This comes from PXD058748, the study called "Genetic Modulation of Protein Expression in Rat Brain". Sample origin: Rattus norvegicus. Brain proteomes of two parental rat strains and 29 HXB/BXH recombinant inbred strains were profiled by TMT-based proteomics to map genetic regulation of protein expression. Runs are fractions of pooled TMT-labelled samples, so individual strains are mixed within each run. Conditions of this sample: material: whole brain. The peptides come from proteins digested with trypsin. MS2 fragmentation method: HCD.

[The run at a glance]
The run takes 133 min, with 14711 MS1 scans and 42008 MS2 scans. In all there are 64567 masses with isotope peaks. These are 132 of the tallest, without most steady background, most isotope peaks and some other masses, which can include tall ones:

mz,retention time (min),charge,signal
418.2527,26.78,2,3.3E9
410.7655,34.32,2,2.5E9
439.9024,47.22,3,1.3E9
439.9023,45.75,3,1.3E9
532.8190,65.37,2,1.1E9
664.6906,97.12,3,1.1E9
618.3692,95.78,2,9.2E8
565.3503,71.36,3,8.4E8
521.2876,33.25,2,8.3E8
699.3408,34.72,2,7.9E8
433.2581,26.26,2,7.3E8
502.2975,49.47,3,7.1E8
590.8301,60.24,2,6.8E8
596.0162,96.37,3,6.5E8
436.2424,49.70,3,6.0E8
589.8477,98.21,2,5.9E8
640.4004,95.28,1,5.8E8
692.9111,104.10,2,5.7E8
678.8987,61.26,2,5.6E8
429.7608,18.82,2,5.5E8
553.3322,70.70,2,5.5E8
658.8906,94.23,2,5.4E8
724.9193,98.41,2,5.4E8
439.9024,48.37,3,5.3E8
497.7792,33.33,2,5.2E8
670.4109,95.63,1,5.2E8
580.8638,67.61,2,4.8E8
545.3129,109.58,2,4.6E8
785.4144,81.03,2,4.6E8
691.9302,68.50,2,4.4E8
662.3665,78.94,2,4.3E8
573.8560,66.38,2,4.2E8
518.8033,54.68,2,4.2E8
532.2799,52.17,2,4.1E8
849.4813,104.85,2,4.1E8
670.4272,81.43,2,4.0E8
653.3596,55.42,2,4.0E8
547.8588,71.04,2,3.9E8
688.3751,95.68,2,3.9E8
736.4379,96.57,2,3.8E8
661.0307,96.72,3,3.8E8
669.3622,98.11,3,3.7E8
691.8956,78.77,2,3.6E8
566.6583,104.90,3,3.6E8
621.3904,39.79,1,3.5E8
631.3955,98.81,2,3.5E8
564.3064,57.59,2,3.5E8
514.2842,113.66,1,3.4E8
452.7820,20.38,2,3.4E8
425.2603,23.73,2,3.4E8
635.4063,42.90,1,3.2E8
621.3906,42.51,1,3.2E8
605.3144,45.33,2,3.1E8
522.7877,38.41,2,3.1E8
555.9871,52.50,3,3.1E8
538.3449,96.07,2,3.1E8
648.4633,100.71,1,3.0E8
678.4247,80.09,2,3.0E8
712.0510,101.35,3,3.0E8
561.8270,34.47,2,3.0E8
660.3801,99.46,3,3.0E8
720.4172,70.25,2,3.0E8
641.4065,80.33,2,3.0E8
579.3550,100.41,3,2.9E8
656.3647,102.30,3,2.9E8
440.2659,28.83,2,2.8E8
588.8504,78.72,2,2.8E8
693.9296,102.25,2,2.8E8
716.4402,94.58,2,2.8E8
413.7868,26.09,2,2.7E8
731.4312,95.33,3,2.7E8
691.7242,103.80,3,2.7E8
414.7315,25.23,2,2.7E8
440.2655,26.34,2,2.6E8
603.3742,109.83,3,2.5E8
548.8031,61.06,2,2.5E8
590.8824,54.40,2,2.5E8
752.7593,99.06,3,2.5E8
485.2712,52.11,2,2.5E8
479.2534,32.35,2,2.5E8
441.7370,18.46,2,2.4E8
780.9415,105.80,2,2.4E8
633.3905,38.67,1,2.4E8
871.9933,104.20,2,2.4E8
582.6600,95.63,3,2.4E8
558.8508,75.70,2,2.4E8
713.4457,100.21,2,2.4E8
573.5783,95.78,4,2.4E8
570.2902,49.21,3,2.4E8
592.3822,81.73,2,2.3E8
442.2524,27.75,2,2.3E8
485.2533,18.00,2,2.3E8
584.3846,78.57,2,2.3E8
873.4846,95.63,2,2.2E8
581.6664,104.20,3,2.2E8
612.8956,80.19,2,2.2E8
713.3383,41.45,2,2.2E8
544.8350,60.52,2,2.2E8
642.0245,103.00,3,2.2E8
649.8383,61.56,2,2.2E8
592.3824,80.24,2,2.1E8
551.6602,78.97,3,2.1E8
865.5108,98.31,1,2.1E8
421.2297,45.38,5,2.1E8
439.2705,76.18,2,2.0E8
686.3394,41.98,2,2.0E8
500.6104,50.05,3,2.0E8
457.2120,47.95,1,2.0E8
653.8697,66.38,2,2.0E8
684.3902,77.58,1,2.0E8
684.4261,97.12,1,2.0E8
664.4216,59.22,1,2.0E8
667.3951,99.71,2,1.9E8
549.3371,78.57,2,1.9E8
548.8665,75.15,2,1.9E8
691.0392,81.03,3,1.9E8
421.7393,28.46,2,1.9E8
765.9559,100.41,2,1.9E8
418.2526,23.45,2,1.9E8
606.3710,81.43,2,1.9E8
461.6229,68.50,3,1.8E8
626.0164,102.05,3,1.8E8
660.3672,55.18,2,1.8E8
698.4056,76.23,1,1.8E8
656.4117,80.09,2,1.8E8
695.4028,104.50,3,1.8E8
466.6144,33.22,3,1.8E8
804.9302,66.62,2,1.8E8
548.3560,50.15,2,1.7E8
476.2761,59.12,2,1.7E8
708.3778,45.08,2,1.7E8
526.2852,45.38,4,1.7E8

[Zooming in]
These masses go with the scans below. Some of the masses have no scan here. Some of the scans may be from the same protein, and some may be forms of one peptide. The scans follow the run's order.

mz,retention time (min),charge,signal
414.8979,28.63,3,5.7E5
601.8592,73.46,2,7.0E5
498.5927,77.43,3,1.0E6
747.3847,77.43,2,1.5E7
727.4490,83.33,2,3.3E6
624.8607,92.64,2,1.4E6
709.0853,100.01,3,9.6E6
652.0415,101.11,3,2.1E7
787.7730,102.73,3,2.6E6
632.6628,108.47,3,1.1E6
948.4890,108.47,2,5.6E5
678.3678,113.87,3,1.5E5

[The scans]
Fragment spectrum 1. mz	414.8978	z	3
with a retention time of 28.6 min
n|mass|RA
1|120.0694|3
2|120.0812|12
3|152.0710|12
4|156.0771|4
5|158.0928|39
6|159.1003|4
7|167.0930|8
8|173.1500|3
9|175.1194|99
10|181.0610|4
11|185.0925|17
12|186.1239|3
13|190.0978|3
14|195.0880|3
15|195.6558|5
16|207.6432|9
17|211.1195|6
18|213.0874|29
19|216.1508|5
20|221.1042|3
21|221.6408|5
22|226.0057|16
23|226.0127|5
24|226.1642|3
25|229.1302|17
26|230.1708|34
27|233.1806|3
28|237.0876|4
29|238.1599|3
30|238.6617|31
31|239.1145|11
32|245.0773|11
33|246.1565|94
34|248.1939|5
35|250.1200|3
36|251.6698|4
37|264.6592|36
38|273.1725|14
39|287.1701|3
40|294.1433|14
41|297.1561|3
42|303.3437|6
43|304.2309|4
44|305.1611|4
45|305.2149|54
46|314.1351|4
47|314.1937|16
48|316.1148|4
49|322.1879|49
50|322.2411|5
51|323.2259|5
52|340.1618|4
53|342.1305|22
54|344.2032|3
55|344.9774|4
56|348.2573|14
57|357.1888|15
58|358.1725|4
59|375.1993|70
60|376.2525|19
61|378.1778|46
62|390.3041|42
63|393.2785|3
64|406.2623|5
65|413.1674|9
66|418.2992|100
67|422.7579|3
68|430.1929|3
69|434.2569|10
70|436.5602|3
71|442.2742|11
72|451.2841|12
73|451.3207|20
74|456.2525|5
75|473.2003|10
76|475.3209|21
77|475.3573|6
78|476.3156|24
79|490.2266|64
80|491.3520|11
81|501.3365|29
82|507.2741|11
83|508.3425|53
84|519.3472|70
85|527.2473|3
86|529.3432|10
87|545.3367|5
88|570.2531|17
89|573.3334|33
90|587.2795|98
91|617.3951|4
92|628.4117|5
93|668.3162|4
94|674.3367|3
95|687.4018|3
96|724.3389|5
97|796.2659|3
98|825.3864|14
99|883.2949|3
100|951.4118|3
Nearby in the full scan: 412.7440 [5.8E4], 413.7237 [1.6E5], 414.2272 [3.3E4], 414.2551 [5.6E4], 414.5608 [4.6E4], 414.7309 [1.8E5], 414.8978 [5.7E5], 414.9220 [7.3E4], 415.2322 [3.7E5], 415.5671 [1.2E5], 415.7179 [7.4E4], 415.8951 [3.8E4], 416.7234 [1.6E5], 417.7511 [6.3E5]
Peak assignments:
b1	418.2992
y1	175.1194
y5	587.2795
y2	246.1565
y3	375.1993
b2	519.3472
y4	490.2266
intact tag	305.2149
a1	390.3041
y1-NH3	158.0928
int PD	213.0874
b2-H2O	501.3365
int PDE	342.1305
y5-NH3	570.2531
y2-NH3	229.1302
int PD-CO	185.0925
y3-H2O	357.1888
y7	825.3864
y5(2+)	294.1433
a2	491.3520
int DE	245.0773
int TH	239.1145
y4-NH3	473.2003
int PDEA	413.1674
int TH-CO	211.1195
y6	724.3389
a3	628.4117
y3-NH3	358.1725
int DEA	316.1148
int TH-H2O	221.1042
Proposed peptide: (tmtpro)-ITHPDEAR
ID confidence: 99%

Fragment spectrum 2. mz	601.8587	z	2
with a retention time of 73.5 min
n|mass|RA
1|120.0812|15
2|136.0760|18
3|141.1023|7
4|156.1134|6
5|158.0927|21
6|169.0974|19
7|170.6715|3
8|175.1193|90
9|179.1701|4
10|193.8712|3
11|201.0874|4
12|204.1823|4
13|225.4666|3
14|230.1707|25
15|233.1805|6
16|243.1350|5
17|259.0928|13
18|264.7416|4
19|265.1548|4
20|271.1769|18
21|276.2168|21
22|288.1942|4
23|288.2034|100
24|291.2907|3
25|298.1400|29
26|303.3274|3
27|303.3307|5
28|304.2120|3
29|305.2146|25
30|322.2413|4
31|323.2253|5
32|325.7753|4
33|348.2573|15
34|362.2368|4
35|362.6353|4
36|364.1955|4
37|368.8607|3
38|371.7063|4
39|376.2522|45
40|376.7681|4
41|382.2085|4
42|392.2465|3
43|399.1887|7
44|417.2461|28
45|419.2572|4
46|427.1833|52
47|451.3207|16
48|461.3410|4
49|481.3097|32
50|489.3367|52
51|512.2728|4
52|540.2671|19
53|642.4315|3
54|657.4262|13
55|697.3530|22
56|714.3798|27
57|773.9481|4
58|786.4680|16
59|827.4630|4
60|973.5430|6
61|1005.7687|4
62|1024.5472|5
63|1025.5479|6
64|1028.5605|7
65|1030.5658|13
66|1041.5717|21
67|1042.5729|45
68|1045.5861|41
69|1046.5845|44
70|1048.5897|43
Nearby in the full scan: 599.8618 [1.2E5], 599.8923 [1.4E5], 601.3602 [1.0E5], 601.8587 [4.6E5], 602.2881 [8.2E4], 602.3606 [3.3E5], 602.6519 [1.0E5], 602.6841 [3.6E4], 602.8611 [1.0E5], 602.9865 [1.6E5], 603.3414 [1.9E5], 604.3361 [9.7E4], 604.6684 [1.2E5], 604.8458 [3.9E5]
Peak assignments:
y2	288.2034
y1	175.1193
b2	489.3367
int PAEE	427.1833
b1	376.2522
int PAE	298.1400
y3	417.2461
y6	714.3798
intact tag	305.2146
y6-NH3	697.3530
y1-NH3	158.0927
int PA	169.0974
int PAEEI	540.2671
y2-NH3	271.1769
b5	786.4680
a1	348.2573
b4	657.4262
int EE	259.0928
int PA-CO	141.1023
int EI	243.1350
y7	827.4630
a2	461.3410
int AE	201.0874
Proposed peptide: (tmtpro)-ALPAEEIR
ID confidence: 98%

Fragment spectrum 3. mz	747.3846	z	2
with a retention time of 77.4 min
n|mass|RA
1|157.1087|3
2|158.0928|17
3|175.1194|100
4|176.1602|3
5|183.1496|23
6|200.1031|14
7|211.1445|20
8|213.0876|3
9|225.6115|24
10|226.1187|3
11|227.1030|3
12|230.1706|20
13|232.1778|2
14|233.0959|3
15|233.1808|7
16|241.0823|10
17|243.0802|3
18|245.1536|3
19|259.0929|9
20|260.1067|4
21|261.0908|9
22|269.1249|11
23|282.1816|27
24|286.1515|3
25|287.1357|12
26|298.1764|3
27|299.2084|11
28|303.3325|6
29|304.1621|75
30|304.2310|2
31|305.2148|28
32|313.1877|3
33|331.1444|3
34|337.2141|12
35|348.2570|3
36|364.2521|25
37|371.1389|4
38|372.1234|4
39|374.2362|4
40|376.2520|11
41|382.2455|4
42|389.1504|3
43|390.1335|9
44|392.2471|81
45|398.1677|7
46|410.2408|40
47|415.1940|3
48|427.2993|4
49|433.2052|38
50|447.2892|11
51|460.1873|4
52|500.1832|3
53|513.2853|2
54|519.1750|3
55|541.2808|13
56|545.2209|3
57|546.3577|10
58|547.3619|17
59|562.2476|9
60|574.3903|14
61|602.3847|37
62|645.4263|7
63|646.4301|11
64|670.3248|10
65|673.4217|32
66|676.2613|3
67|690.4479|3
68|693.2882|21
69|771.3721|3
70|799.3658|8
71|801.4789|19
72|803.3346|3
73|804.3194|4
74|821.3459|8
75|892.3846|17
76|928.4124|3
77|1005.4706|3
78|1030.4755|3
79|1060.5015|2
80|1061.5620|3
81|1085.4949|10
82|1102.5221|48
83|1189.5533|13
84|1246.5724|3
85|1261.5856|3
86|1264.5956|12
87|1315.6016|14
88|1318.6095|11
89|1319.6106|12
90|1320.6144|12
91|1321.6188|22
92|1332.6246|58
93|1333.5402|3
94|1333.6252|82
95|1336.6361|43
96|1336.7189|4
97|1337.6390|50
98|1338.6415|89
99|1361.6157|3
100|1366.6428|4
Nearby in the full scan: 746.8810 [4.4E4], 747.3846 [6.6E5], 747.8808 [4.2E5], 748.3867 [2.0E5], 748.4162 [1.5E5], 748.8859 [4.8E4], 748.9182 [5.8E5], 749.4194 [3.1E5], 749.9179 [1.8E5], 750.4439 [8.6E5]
Peak assignments:
y1	175.1194
b1	392.2471
y2	304.1621
y9	1102.5221
int PLAQ	410.2408
y3	433.2052
b3	602.3847
b4	673.4217
intact tag	305.2148
int PLA	282.1816
a1	364.2521
y5	693.2882
b5	801.4789
y7	892.3846
y1-NH3	158.0928
a3	574.3903
int PLAQM	541.2808
y2-NH3	287.1357
y9-NH3	1085.4949
int PLAQME	670.3248
y4	562.2476
int MEE	390.1335
y6	821.3459
a4	645.4263
y6-NH3	804.3194
int MEE-H2O	372.1234
int AQME	460.1873
int QME-H2O	371.1389
int QME	389.1504
y8	1005.4706
y5-NH3	676.2613
int AQM	331.1444
b7	1061.5620
int MEEE	519.1750
y2-H2O	286.1515
int LAQ	313.1877
y3-H2O	415.1940
y1-H2O	157.1087
y4-NH3	545.2209
y6-H2O	803.3346
Proposed peptide: (tmtpro)-SPLAQMEEER
ID confidence: 99%

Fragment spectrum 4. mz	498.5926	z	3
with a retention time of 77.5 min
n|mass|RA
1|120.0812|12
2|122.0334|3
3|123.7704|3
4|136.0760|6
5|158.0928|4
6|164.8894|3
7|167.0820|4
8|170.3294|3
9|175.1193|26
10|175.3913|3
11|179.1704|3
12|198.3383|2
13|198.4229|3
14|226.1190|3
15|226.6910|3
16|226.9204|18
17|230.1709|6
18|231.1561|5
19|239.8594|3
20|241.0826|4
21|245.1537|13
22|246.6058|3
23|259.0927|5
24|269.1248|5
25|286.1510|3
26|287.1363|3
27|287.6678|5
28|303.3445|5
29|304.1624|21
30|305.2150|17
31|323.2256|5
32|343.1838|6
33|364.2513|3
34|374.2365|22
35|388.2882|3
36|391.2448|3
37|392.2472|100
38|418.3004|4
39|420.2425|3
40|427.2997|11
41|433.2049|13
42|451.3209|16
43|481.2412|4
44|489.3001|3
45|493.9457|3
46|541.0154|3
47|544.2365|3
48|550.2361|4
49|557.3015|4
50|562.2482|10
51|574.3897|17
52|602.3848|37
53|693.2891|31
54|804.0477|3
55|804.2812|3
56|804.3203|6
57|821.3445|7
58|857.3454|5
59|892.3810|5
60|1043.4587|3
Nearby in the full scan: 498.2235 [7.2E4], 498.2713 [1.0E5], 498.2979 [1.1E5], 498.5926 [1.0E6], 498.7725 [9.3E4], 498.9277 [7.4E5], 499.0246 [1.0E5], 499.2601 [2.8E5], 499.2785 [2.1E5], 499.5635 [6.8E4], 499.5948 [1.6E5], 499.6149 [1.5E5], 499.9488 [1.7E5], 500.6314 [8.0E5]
Same neutral mass as scan 3, in a different charge state and at about the same time. Shared peaks include that scan's b3, y1, y2, y3, y4, y5, y6 and y7.
Peak assignments:
b1	392.2472
b3	602.3848
y5	693.2891
y1	175.1193
y2	304.1624
a3	574.3897
intact tag	305.2150
y3	433.2049
y4	562.2482
y6	821.3445
y6-NH3	804.3203
y7	892.3810
int EE	259.0927
y1-NH3	158.0928
int EE-H2O	241.0826
y4-H2O	544.2365
a1	364.2513
b2	489.3001
y2-NH3	287.1363
y2-H2O	286.1510
Proposed peptide: (tmtpro)-SPLAQMEEER
ID confidence: 99%

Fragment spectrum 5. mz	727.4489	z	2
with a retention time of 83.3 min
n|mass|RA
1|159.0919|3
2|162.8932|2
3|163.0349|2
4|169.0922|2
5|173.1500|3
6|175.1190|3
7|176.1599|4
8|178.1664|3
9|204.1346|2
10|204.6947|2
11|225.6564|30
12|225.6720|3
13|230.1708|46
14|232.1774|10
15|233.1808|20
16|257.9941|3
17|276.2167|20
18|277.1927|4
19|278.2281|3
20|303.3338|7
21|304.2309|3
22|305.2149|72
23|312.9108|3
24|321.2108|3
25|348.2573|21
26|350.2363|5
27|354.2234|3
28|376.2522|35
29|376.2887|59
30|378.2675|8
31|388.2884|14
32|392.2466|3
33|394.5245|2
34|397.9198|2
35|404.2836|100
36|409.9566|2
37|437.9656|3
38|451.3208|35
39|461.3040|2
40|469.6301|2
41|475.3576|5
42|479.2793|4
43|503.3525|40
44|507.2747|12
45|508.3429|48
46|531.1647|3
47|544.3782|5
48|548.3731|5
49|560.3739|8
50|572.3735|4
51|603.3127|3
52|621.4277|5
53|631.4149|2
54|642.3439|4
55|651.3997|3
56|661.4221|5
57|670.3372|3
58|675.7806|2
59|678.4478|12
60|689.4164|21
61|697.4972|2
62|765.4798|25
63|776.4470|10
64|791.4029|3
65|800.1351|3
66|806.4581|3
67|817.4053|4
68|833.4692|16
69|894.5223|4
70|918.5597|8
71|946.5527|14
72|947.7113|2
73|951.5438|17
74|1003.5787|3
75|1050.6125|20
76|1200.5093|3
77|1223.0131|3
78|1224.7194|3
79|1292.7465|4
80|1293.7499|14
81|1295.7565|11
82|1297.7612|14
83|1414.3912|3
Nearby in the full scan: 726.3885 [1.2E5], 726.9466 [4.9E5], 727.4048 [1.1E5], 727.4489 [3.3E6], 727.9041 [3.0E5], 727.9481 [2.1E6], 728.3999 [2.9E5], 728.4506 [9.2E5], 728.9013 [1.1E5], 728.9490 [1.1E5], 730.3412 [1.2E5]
Peak assignments:
b1	404.2836
intact tag	305.2149
a1	376.2887
y2	508.3429
b2	503.3525
y1	451.3208
y5	765.4798
b4	689.4164
y8	1050.6125
y7	951.5438
b6	833.4692
b7	946.5527
y4	678.4478
b5	776.4470
a7	918.5597
b3	560.3739
y3	621.4277
y4-NH3	661.4221
a2	475.3576
y6	894.5223
b8	1003.5787
Proposed peptide: (tmtpro)-VVGESGLGK(tmtpro)
ID confidence: 99%

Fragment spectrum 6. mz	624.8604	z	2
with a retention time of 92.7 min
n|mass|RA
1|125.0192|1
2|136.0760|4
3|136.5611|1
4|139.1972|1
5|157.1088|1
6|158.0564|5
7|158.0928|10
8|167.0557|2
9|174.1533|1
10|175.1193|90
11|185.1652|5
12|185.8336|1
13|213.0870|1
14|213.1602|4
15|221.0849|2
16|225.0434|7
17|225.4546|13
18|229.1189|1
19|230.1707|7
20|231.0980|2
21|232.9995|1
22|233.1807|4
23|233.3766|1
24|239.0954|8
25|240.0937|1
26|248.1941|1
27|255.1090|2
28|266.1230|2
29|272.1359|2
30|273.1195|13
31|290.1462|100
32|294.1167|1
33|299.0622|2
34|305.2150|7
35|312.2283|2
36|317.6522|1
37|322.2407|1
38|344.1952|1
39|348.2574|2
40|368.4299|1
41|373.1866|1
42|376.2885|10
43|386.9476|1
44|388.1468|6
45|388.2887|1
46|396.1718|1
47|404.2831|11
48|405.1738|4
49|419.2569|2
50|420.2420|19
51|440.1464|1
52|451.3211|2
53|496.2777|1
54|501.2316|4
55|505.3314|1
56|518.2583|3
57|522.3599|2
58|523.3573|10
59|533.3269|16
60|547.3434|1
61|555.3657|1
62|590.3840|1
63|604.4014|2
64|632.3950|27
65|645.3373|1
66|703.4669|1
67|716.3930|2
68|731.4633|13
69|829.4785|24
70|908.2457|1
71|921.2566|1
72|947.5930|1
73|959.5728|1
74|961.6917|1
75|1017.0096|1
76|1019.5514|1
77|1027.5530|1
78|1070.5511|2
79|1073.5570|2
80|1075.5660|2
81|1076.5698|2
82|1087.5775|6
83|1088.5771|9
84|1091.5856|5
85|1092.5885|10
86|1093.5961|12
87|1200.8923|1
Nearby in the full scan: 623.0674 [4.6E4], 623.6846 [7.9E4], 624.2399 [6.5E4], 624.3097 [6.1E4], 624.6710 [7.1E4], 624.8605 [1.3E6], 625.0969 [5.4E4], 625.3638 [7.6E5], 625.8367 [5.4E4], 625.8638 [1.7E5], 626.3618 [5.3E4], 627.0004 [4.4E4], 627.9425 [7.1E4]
Peak assignments:
y2	290.1462
y1	175.1193
b3	632.3950
y7	829.4785
b1	420.2420
b2	533.3269
y2-NH3	273.1195
b4	731.4633
y1-NH3	158.0928
intact tag	305.2150
y3-NH3	388.1468
int LV-CO	185.1652
y3	405.1738
y4-NH3	501.2316
int LV	213.1602
y4	518.2583
a3	604.4014
int LVV	312.2283
y6	716.3930
y2-H2O	272.1359
int ID	229.1189
a4	703.4669
a2	505.3314
y1-H2O	157.1088
b6	959.5728
Proposed peptide: (tmtpro)-DLVVIDDR
ID confidence: 99%

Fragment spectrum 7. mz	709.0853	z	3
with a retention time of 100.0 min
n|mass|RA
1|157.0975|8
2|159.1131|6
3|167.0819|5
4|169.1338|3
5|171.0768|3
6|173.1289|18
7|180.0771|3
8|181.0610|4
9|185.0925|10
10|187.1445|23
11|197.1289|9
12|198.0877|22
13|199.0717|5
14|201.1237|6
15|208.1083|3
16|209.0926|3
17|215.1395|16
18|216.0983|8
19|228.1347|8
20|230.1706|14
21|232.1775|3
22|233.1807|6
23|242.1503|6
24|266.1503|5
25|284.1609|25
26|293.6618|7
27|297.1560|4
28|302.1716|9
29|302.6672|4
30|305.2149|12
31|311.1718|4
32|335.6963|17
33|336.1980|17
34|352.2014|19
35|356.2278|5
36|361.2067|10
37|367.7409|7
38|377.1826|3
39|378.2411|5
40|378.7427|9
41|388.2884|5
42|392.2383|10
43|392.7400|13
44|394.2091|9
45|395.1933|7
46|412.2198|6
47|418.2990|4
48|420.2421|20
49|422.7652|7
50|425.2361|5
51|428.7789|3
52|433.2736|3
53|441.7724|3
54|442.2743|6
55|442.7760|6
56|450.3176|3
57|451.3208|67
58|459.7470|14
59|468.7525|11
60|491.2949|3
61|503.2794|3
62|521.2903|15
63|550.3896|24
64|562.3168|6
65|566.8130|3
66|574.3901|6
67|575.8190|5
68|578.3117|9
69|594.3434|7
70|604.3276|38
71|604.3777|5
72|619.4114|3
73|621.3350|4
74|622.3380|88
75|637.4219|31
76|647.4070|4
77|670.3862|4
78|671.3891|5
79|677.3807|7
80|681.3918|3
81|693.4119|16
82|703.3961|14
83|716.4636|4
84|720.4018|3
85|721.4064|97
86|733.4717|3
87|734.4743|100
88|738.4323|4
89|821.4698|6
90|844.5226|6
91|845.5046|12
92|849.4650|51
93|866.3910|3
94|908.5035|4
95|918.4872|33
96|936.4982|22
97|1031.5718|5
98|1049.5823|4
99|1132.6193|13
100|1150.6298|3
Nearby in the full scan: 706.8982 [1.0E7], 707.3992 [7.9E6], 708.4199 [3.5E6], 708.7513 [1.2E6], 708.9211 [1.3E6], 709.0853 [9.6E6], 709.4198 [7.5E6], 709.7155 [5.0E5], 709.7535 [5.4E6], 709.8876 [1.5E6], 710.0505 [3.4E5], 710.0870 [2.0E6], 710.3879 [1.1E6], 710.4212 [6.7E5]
Peak assignments:
y4	734.4743
b4	721.4064
b3	622.3380
y1	451.3208
b5	849.4650
b3-H2O	604.3276
b6-H2O	918.4872
y3	637.4219
int PSV	284.1609
y2	550.3896
int LT-CO	187.1445
int QS-H2O	198.0877
b6	936.4982
b1	420.2421
int TV-CO	173.1289
int LT	215.1395
a4	693.4119
b2	521.2903
b8-H2O	1132.6193
y5-NH3	845.5046
intact tag	305.2149
int PS	185.0925
int TTV	302.1716
int LT-H2O	197.1289
int QS	216.0983
int PS-CO	157.0975
int VQ	228.1347
y4(2+)	367.7409
y5-H2O(2+)	422.7652
a3	594.3434
int QPSV	412.2198
a5	821.4698
int LQ	242.1503
y5-H2O	844.5226
int TV	201.1237
b7-H2O	1031.5718
int PS-H2O	167.0819
int PSV-H2O	266.1503
y4-H2O	716.4636
b7	1049.5823
a6	908.5035
y3-H2O	619.4114
b8	1150.6298
b2-H2O	503.2794
Proposed peptide: (tmtpro)-DTTVQSLTLQPSVK(tmtpro)
ID confidence: 99%

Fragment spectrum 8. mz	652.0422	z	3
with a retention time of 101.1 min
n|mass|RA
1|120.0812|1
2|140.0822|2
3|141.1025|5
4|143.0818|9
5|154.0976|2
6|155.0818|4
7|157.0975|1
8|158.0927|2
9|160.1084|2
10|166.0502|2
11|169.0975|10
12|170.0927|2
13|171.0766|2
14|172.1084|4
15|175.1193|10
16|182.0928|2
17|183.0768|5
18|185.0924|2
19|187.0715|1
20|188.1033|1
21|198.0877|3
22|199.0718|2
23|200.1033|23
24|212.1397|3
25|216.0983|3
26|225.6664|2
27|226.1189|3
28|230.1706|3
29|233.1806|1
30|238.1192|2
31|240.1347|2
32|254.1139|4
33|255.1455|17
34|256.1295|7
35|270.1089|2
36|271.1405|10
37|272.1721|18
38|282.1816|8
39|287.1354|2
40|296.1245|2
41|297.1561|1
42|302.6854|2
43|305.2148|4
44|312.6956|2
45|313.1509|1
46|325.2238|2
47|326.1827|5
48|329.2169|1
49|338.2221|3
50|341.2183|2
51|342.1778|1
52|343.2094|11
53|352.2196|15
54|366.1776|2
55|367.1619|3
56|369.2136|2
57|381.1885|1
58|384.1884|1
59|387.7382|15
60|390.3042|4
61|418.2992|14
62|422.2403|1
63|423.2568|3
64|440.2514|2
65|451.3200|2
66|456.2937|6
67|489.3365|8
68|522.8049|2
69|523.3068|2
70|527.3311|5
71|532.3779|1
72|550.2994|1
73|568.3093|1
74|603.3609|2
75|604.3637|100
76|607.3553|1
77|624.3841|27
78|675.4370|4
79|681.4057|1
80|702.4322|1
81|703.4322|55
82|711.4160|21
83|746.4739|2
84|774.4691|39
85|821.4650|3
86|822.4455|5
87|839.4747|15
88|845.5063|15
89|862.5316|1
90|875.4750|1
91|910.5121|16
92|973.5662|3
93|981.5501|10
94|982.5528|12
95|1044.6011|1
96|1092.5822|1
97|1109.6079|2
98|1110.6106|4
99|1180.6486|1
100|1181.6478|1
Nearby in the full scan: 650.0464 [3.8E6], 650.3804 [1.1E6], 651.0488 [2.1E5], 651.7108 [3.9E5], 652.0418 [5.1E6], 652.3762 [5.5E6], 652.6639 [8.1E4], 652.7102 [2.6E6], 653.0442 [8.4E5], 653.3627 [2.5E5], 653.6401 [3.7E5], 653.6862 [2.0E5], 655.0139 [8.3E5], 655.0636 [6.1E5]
Peak assignments:
b3	604.3637
b4	703.4322
b5	774.4691
y6	624.3841
int AQ	200.1033
y7	711.4160
y2	272.1721
y2-NH3	255.1455
y9	910.5121
y8	839.4747
b6	845.5063
b1	418.2992
y10 isotope	982.5528
y3	343.2094
int AAQ	271.1405
y10	981.5501
y1	175.1193
int PA	169.0975
int AA	143.0818
int PAL	282.1816
b2	489.3365
int SPA	256.1295
y4	456.2937
y3-NH3	326.1827
y8-NH3	822.4455
y5	527.3311
int PA-CO	141.1025
a4	675.4370
a1	390.3042
y3(2+)	172.1084
intact tag	305.2148
int QS-H2O	198.0877
b7	973.5662
int QS	216.0983
y8-H2O	821.4650
int SPAL	369.2136
int SP	185.0924
y11	1109.6079
int SPA-H2O	238.1192
int AQS	287.1354
a5	746.4739
y1-NH3	158.0927
y6(2+)	312.6956
y11-NH3	1092.5822
int SP-CO	157.0975
b8	1044.6011
int AQSP	384.1884
y12 isotope	1181.6478
int AD	187.0715
y6-NH3	607.3553
int QS-CO	188.1033
int QSP	313.1509
int AAQA	342.1778
y12	1180.6486
Proposed peptide: (tmtpro)-LADVAAQAAQSPALAPR
ID confidence: 99%

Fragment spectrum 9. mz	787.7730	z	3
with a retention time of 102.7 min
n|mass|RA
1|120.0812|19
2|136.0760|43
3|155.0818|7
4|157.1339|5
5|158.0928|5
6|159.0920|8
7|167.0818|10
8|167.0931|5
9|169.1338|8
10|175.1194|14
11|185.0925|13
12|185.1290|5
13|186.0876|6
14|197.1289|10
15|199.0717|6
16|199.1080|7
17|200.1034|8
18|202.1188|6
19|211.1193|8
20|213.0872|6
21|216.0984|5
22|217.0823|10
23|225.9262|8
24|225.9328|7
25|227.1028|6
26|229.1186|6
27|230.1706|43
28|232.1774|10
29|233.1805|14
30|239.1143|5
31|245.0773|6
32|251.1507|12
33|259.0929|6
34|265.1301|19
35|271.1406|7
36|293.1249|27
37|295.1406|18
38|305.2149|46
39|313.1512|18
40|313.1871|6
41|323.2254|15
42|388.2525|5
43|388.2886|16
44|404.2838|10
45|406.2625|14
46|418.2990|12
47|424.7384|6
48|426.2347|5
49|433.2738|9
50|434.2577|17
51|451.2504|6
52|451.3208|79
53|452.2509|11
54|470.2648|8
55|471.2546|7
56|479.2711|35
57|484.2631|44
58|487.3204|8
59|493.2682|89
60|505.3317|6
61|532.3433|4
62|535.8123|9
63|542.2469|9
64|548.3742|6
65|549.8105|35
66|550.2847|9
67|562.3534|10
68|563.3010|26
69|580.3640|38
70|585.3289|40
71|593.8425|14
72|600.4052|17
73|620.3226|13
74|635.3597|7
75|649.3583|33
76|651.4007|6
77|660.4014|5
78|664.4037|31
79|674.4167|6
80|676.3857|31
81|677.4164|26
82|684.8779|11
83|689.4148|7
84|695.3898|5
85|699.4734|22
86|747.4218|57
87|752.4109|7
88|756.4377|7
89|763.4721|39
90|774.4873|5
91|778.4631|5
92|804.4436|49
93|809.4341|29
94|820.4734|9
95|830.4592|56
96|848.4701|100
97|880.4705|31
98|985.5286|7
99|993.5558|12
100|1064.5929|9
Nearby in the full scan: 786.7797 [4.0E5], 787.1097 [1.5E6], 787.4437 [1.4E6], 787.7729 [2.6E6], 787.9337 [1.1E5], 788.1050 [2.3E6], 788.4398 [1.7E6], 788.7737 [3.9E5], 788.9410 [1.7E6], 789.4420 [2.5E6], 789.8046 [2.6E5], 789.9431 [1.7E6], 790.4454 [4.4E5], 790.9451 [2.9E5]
Peak assignments:
b5	848.4701
b6(2+)	493.2682
y1	451.3208
b4	747.4218
b5-H2O	830.4592
intact tag	305.2149
b6-H2O(2+)	484.2631
b8(2+)	585.3289
y2	580.3640
b7(2+)	549.8105
b9(2+)	649.3583
b3	676.3857
y6	880.4705
y5	809.4341
b2	563.3010
b1	434.2577
a1	406.2625
y7	993.5558
int HL	251.1507
b10(2+)	684.8779
y2-H2O	562.3534
int DE-CO	217.0823
a5	820.4734
y8	1064.5929
int AQ	200.1034
int TH-CO	211.1193
b6	985.5286
y4	752.4109
int AQA	271.1406
int DE	245.0773
int LAQ	313.1871
int AGG	186.0876
y3	695.3898
int TH	239.1143
int LA	185.1290
int LA-CO	157.1339
Proposed peptide: (tmtpro)-EELATHLAQAIAGGDEK(tmtpro)
ID confidence: 99%

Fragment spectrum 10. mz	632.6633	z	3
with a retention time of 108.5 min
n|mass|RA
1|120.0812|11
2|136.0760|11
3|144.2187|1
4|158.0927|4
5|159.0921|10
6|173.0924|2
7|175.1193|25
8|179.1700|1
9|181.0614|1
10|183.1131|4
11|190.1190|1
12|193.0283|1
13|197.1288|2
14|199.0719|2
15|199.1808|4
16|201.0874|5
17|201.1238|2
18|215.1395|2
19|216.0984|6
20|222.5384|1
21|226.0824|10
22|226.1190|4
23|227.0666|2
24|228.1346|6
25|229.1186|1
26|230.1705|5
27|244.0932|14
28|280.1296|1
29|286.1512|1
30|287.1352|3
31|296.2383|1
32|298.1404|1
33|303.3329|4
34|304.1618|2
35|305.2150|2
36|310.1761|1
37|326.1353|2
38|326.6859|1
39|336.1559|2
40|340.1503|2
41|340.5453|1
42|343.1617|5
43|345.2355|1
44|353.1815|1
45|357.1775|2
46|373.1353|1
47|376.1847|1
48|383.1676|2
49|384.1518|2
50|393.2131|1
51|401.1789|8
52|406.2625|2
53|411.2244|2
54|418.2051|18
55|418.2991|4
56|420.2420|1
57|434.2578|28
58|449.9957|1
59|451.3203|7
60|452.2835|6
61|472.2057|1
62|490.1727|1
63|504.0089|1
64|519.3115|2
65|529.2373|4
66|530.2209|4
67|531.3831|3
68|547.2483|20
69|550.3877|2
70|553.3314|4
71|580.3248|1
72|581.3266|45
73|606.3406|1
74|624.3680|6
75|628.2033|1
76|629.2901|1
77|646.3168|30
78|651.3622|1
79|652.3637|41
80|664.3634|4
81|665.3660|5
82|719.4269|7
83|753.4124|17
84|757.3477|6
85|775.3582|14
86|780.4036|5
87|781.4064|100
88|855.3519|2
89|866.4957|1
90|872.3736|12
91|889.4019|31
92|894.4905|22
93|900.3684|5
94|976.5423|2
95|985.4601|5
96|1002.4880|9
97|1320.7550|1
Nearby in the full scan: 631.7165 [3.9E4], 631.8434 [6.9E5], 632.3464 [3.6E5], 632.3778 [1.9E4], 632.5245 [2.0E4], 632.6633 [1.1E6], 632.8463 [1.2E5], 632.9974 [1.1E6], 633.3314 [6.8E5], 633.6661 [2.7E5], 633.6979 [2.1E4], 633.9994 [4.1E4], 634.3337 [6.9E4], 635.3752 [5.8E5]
Peak assignments:
b4	781.4064
b2	581.3266
b3	652.3637
y7	889.4019
y5	646.3168
b1	434.2578
y1	175.1193
b5	894.4905
y4	547.2483
y3	418.2051
a4	753.4124
int NE	244.0932
y6	775.3582
y7-NH3	872.3736
imm(F)	120.0812
int NE-H2O	226.0824
y8	1002.4880
y3-NH3	401.1789
a3	624.3680
int LN	228.1346
int NE-CO	216.0984
y6-H2O	757.3477
y8-NH3	985.4601
int AE	201.0874
int NEV	343.1617
y1-NH3	158.0927
y4-H2O	529.2373
a2	553.3314
y4-NH3	530.2209
y2-NH3	287.1352
y2	304.1618
int AE-CO	173.0924
a1	406.2625
intact tag	305.2150
int EV-CO	201.1238
int LNE	357.1775
int EV	229.1186
a5	866.4957
int NEVE	472.2057
y5-NH3	629.2901
int ENE	373.1353
y2-H2O	286.1512
Proposed peptide: (tmtpro)-EFAELLNEVENER
ID confidence: 99%

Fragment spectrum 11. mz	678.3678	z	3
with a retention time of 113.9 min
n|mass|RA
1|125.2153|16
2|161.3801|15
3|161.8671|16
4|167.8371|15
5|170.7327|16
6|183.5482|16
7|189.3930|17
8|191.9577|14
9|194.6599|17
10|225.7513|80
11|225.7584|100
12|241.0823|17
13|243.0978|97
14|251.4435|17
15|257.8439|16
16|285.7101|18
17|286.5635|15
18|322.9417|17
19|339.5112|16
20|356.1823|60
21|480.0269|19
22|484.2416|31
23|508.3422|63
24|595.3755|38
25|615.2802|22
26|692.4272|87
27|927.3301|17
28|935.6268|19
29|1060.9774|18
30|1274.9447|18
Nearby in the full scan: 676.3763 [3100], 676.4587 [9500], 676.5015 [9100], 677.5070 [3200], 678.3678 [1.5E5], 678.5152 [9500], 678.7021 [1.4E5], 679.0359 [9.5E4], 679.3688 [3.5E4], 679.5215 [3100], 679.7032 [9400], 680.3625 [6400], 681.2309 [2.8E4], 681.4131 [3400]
Peak assignments:
b2	243.0978
y4	692.4272
y2	508.3422
b3	356.1823
y3	595.3755
b4	484.2416
b5	615.2802
Proposed peptide: (ac)-AELQMLLEEEIPSGK(tmtpro)
ID confidence: 99%

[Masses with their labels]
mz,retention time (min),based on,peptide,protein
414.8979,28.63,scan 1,(tmtpro)-ITHPDEAR,Fig4
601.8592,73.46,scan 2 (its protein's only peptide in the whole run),(tmtpro)-ALPAEEIR,Wrnip1 (rests on one peptide)
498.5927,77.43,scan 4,(tmtpro)-SPLAQMEEER,Septin7
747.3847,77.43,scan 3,(tmtpro)-SPLAQMEEER,Septin7
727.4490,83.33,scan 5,(tmtpro)-VVGESGLGK(tmtpro),Septin7 (or a close relative)
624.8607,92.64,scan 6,(tmtpro)-DLVVIDDR,Fig4
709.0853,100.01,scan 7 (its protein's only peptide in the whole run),(tmtpro)-DTTVQSLTLQPSVK(tmtpro),Vwa8 (rests on one peptide)
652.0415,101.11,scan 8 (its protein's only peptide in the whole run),(tmtpro)-LADVAAQAAQSPALAPR,Eef1d (or a close relative) (rests on one peptide)
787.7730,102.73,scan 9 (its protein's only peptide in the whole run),(tmtpro)-EELATHLAQAIAGGDEK(tmtpro),Sharpin (rests on one peptide)
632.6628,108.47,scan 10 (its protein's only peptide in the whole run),(tmtpro)-EFAELLNEVENER,Ophn1 (rests on one peptide)
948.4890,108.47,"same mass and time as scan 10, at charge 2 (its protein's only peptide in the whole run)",(tmtpro)-EFAELLNEVENER,Ophn1 (rests on one peptide)
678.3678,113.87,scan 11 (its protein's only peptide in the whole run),(ac)-AELQMLLEEEIPSGK(tmtpro),Abi1 (rests on one peptide)

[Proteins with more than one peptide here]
- Scans 1 and 6: 2 peptides of FIG4 phosphoinositide 5-phosphatase (Fig4, A6KTC8). These scans cover residues 48-55 and 142-149 of its 907 residues.
- Scans 3, 4 and 5: 2 peptides of Septin-7 (Septin7, Q9WVC0). These scans cover residues 54-62 and 333-342 of its 436 residues. 1 of the peptides could also come from a close relative.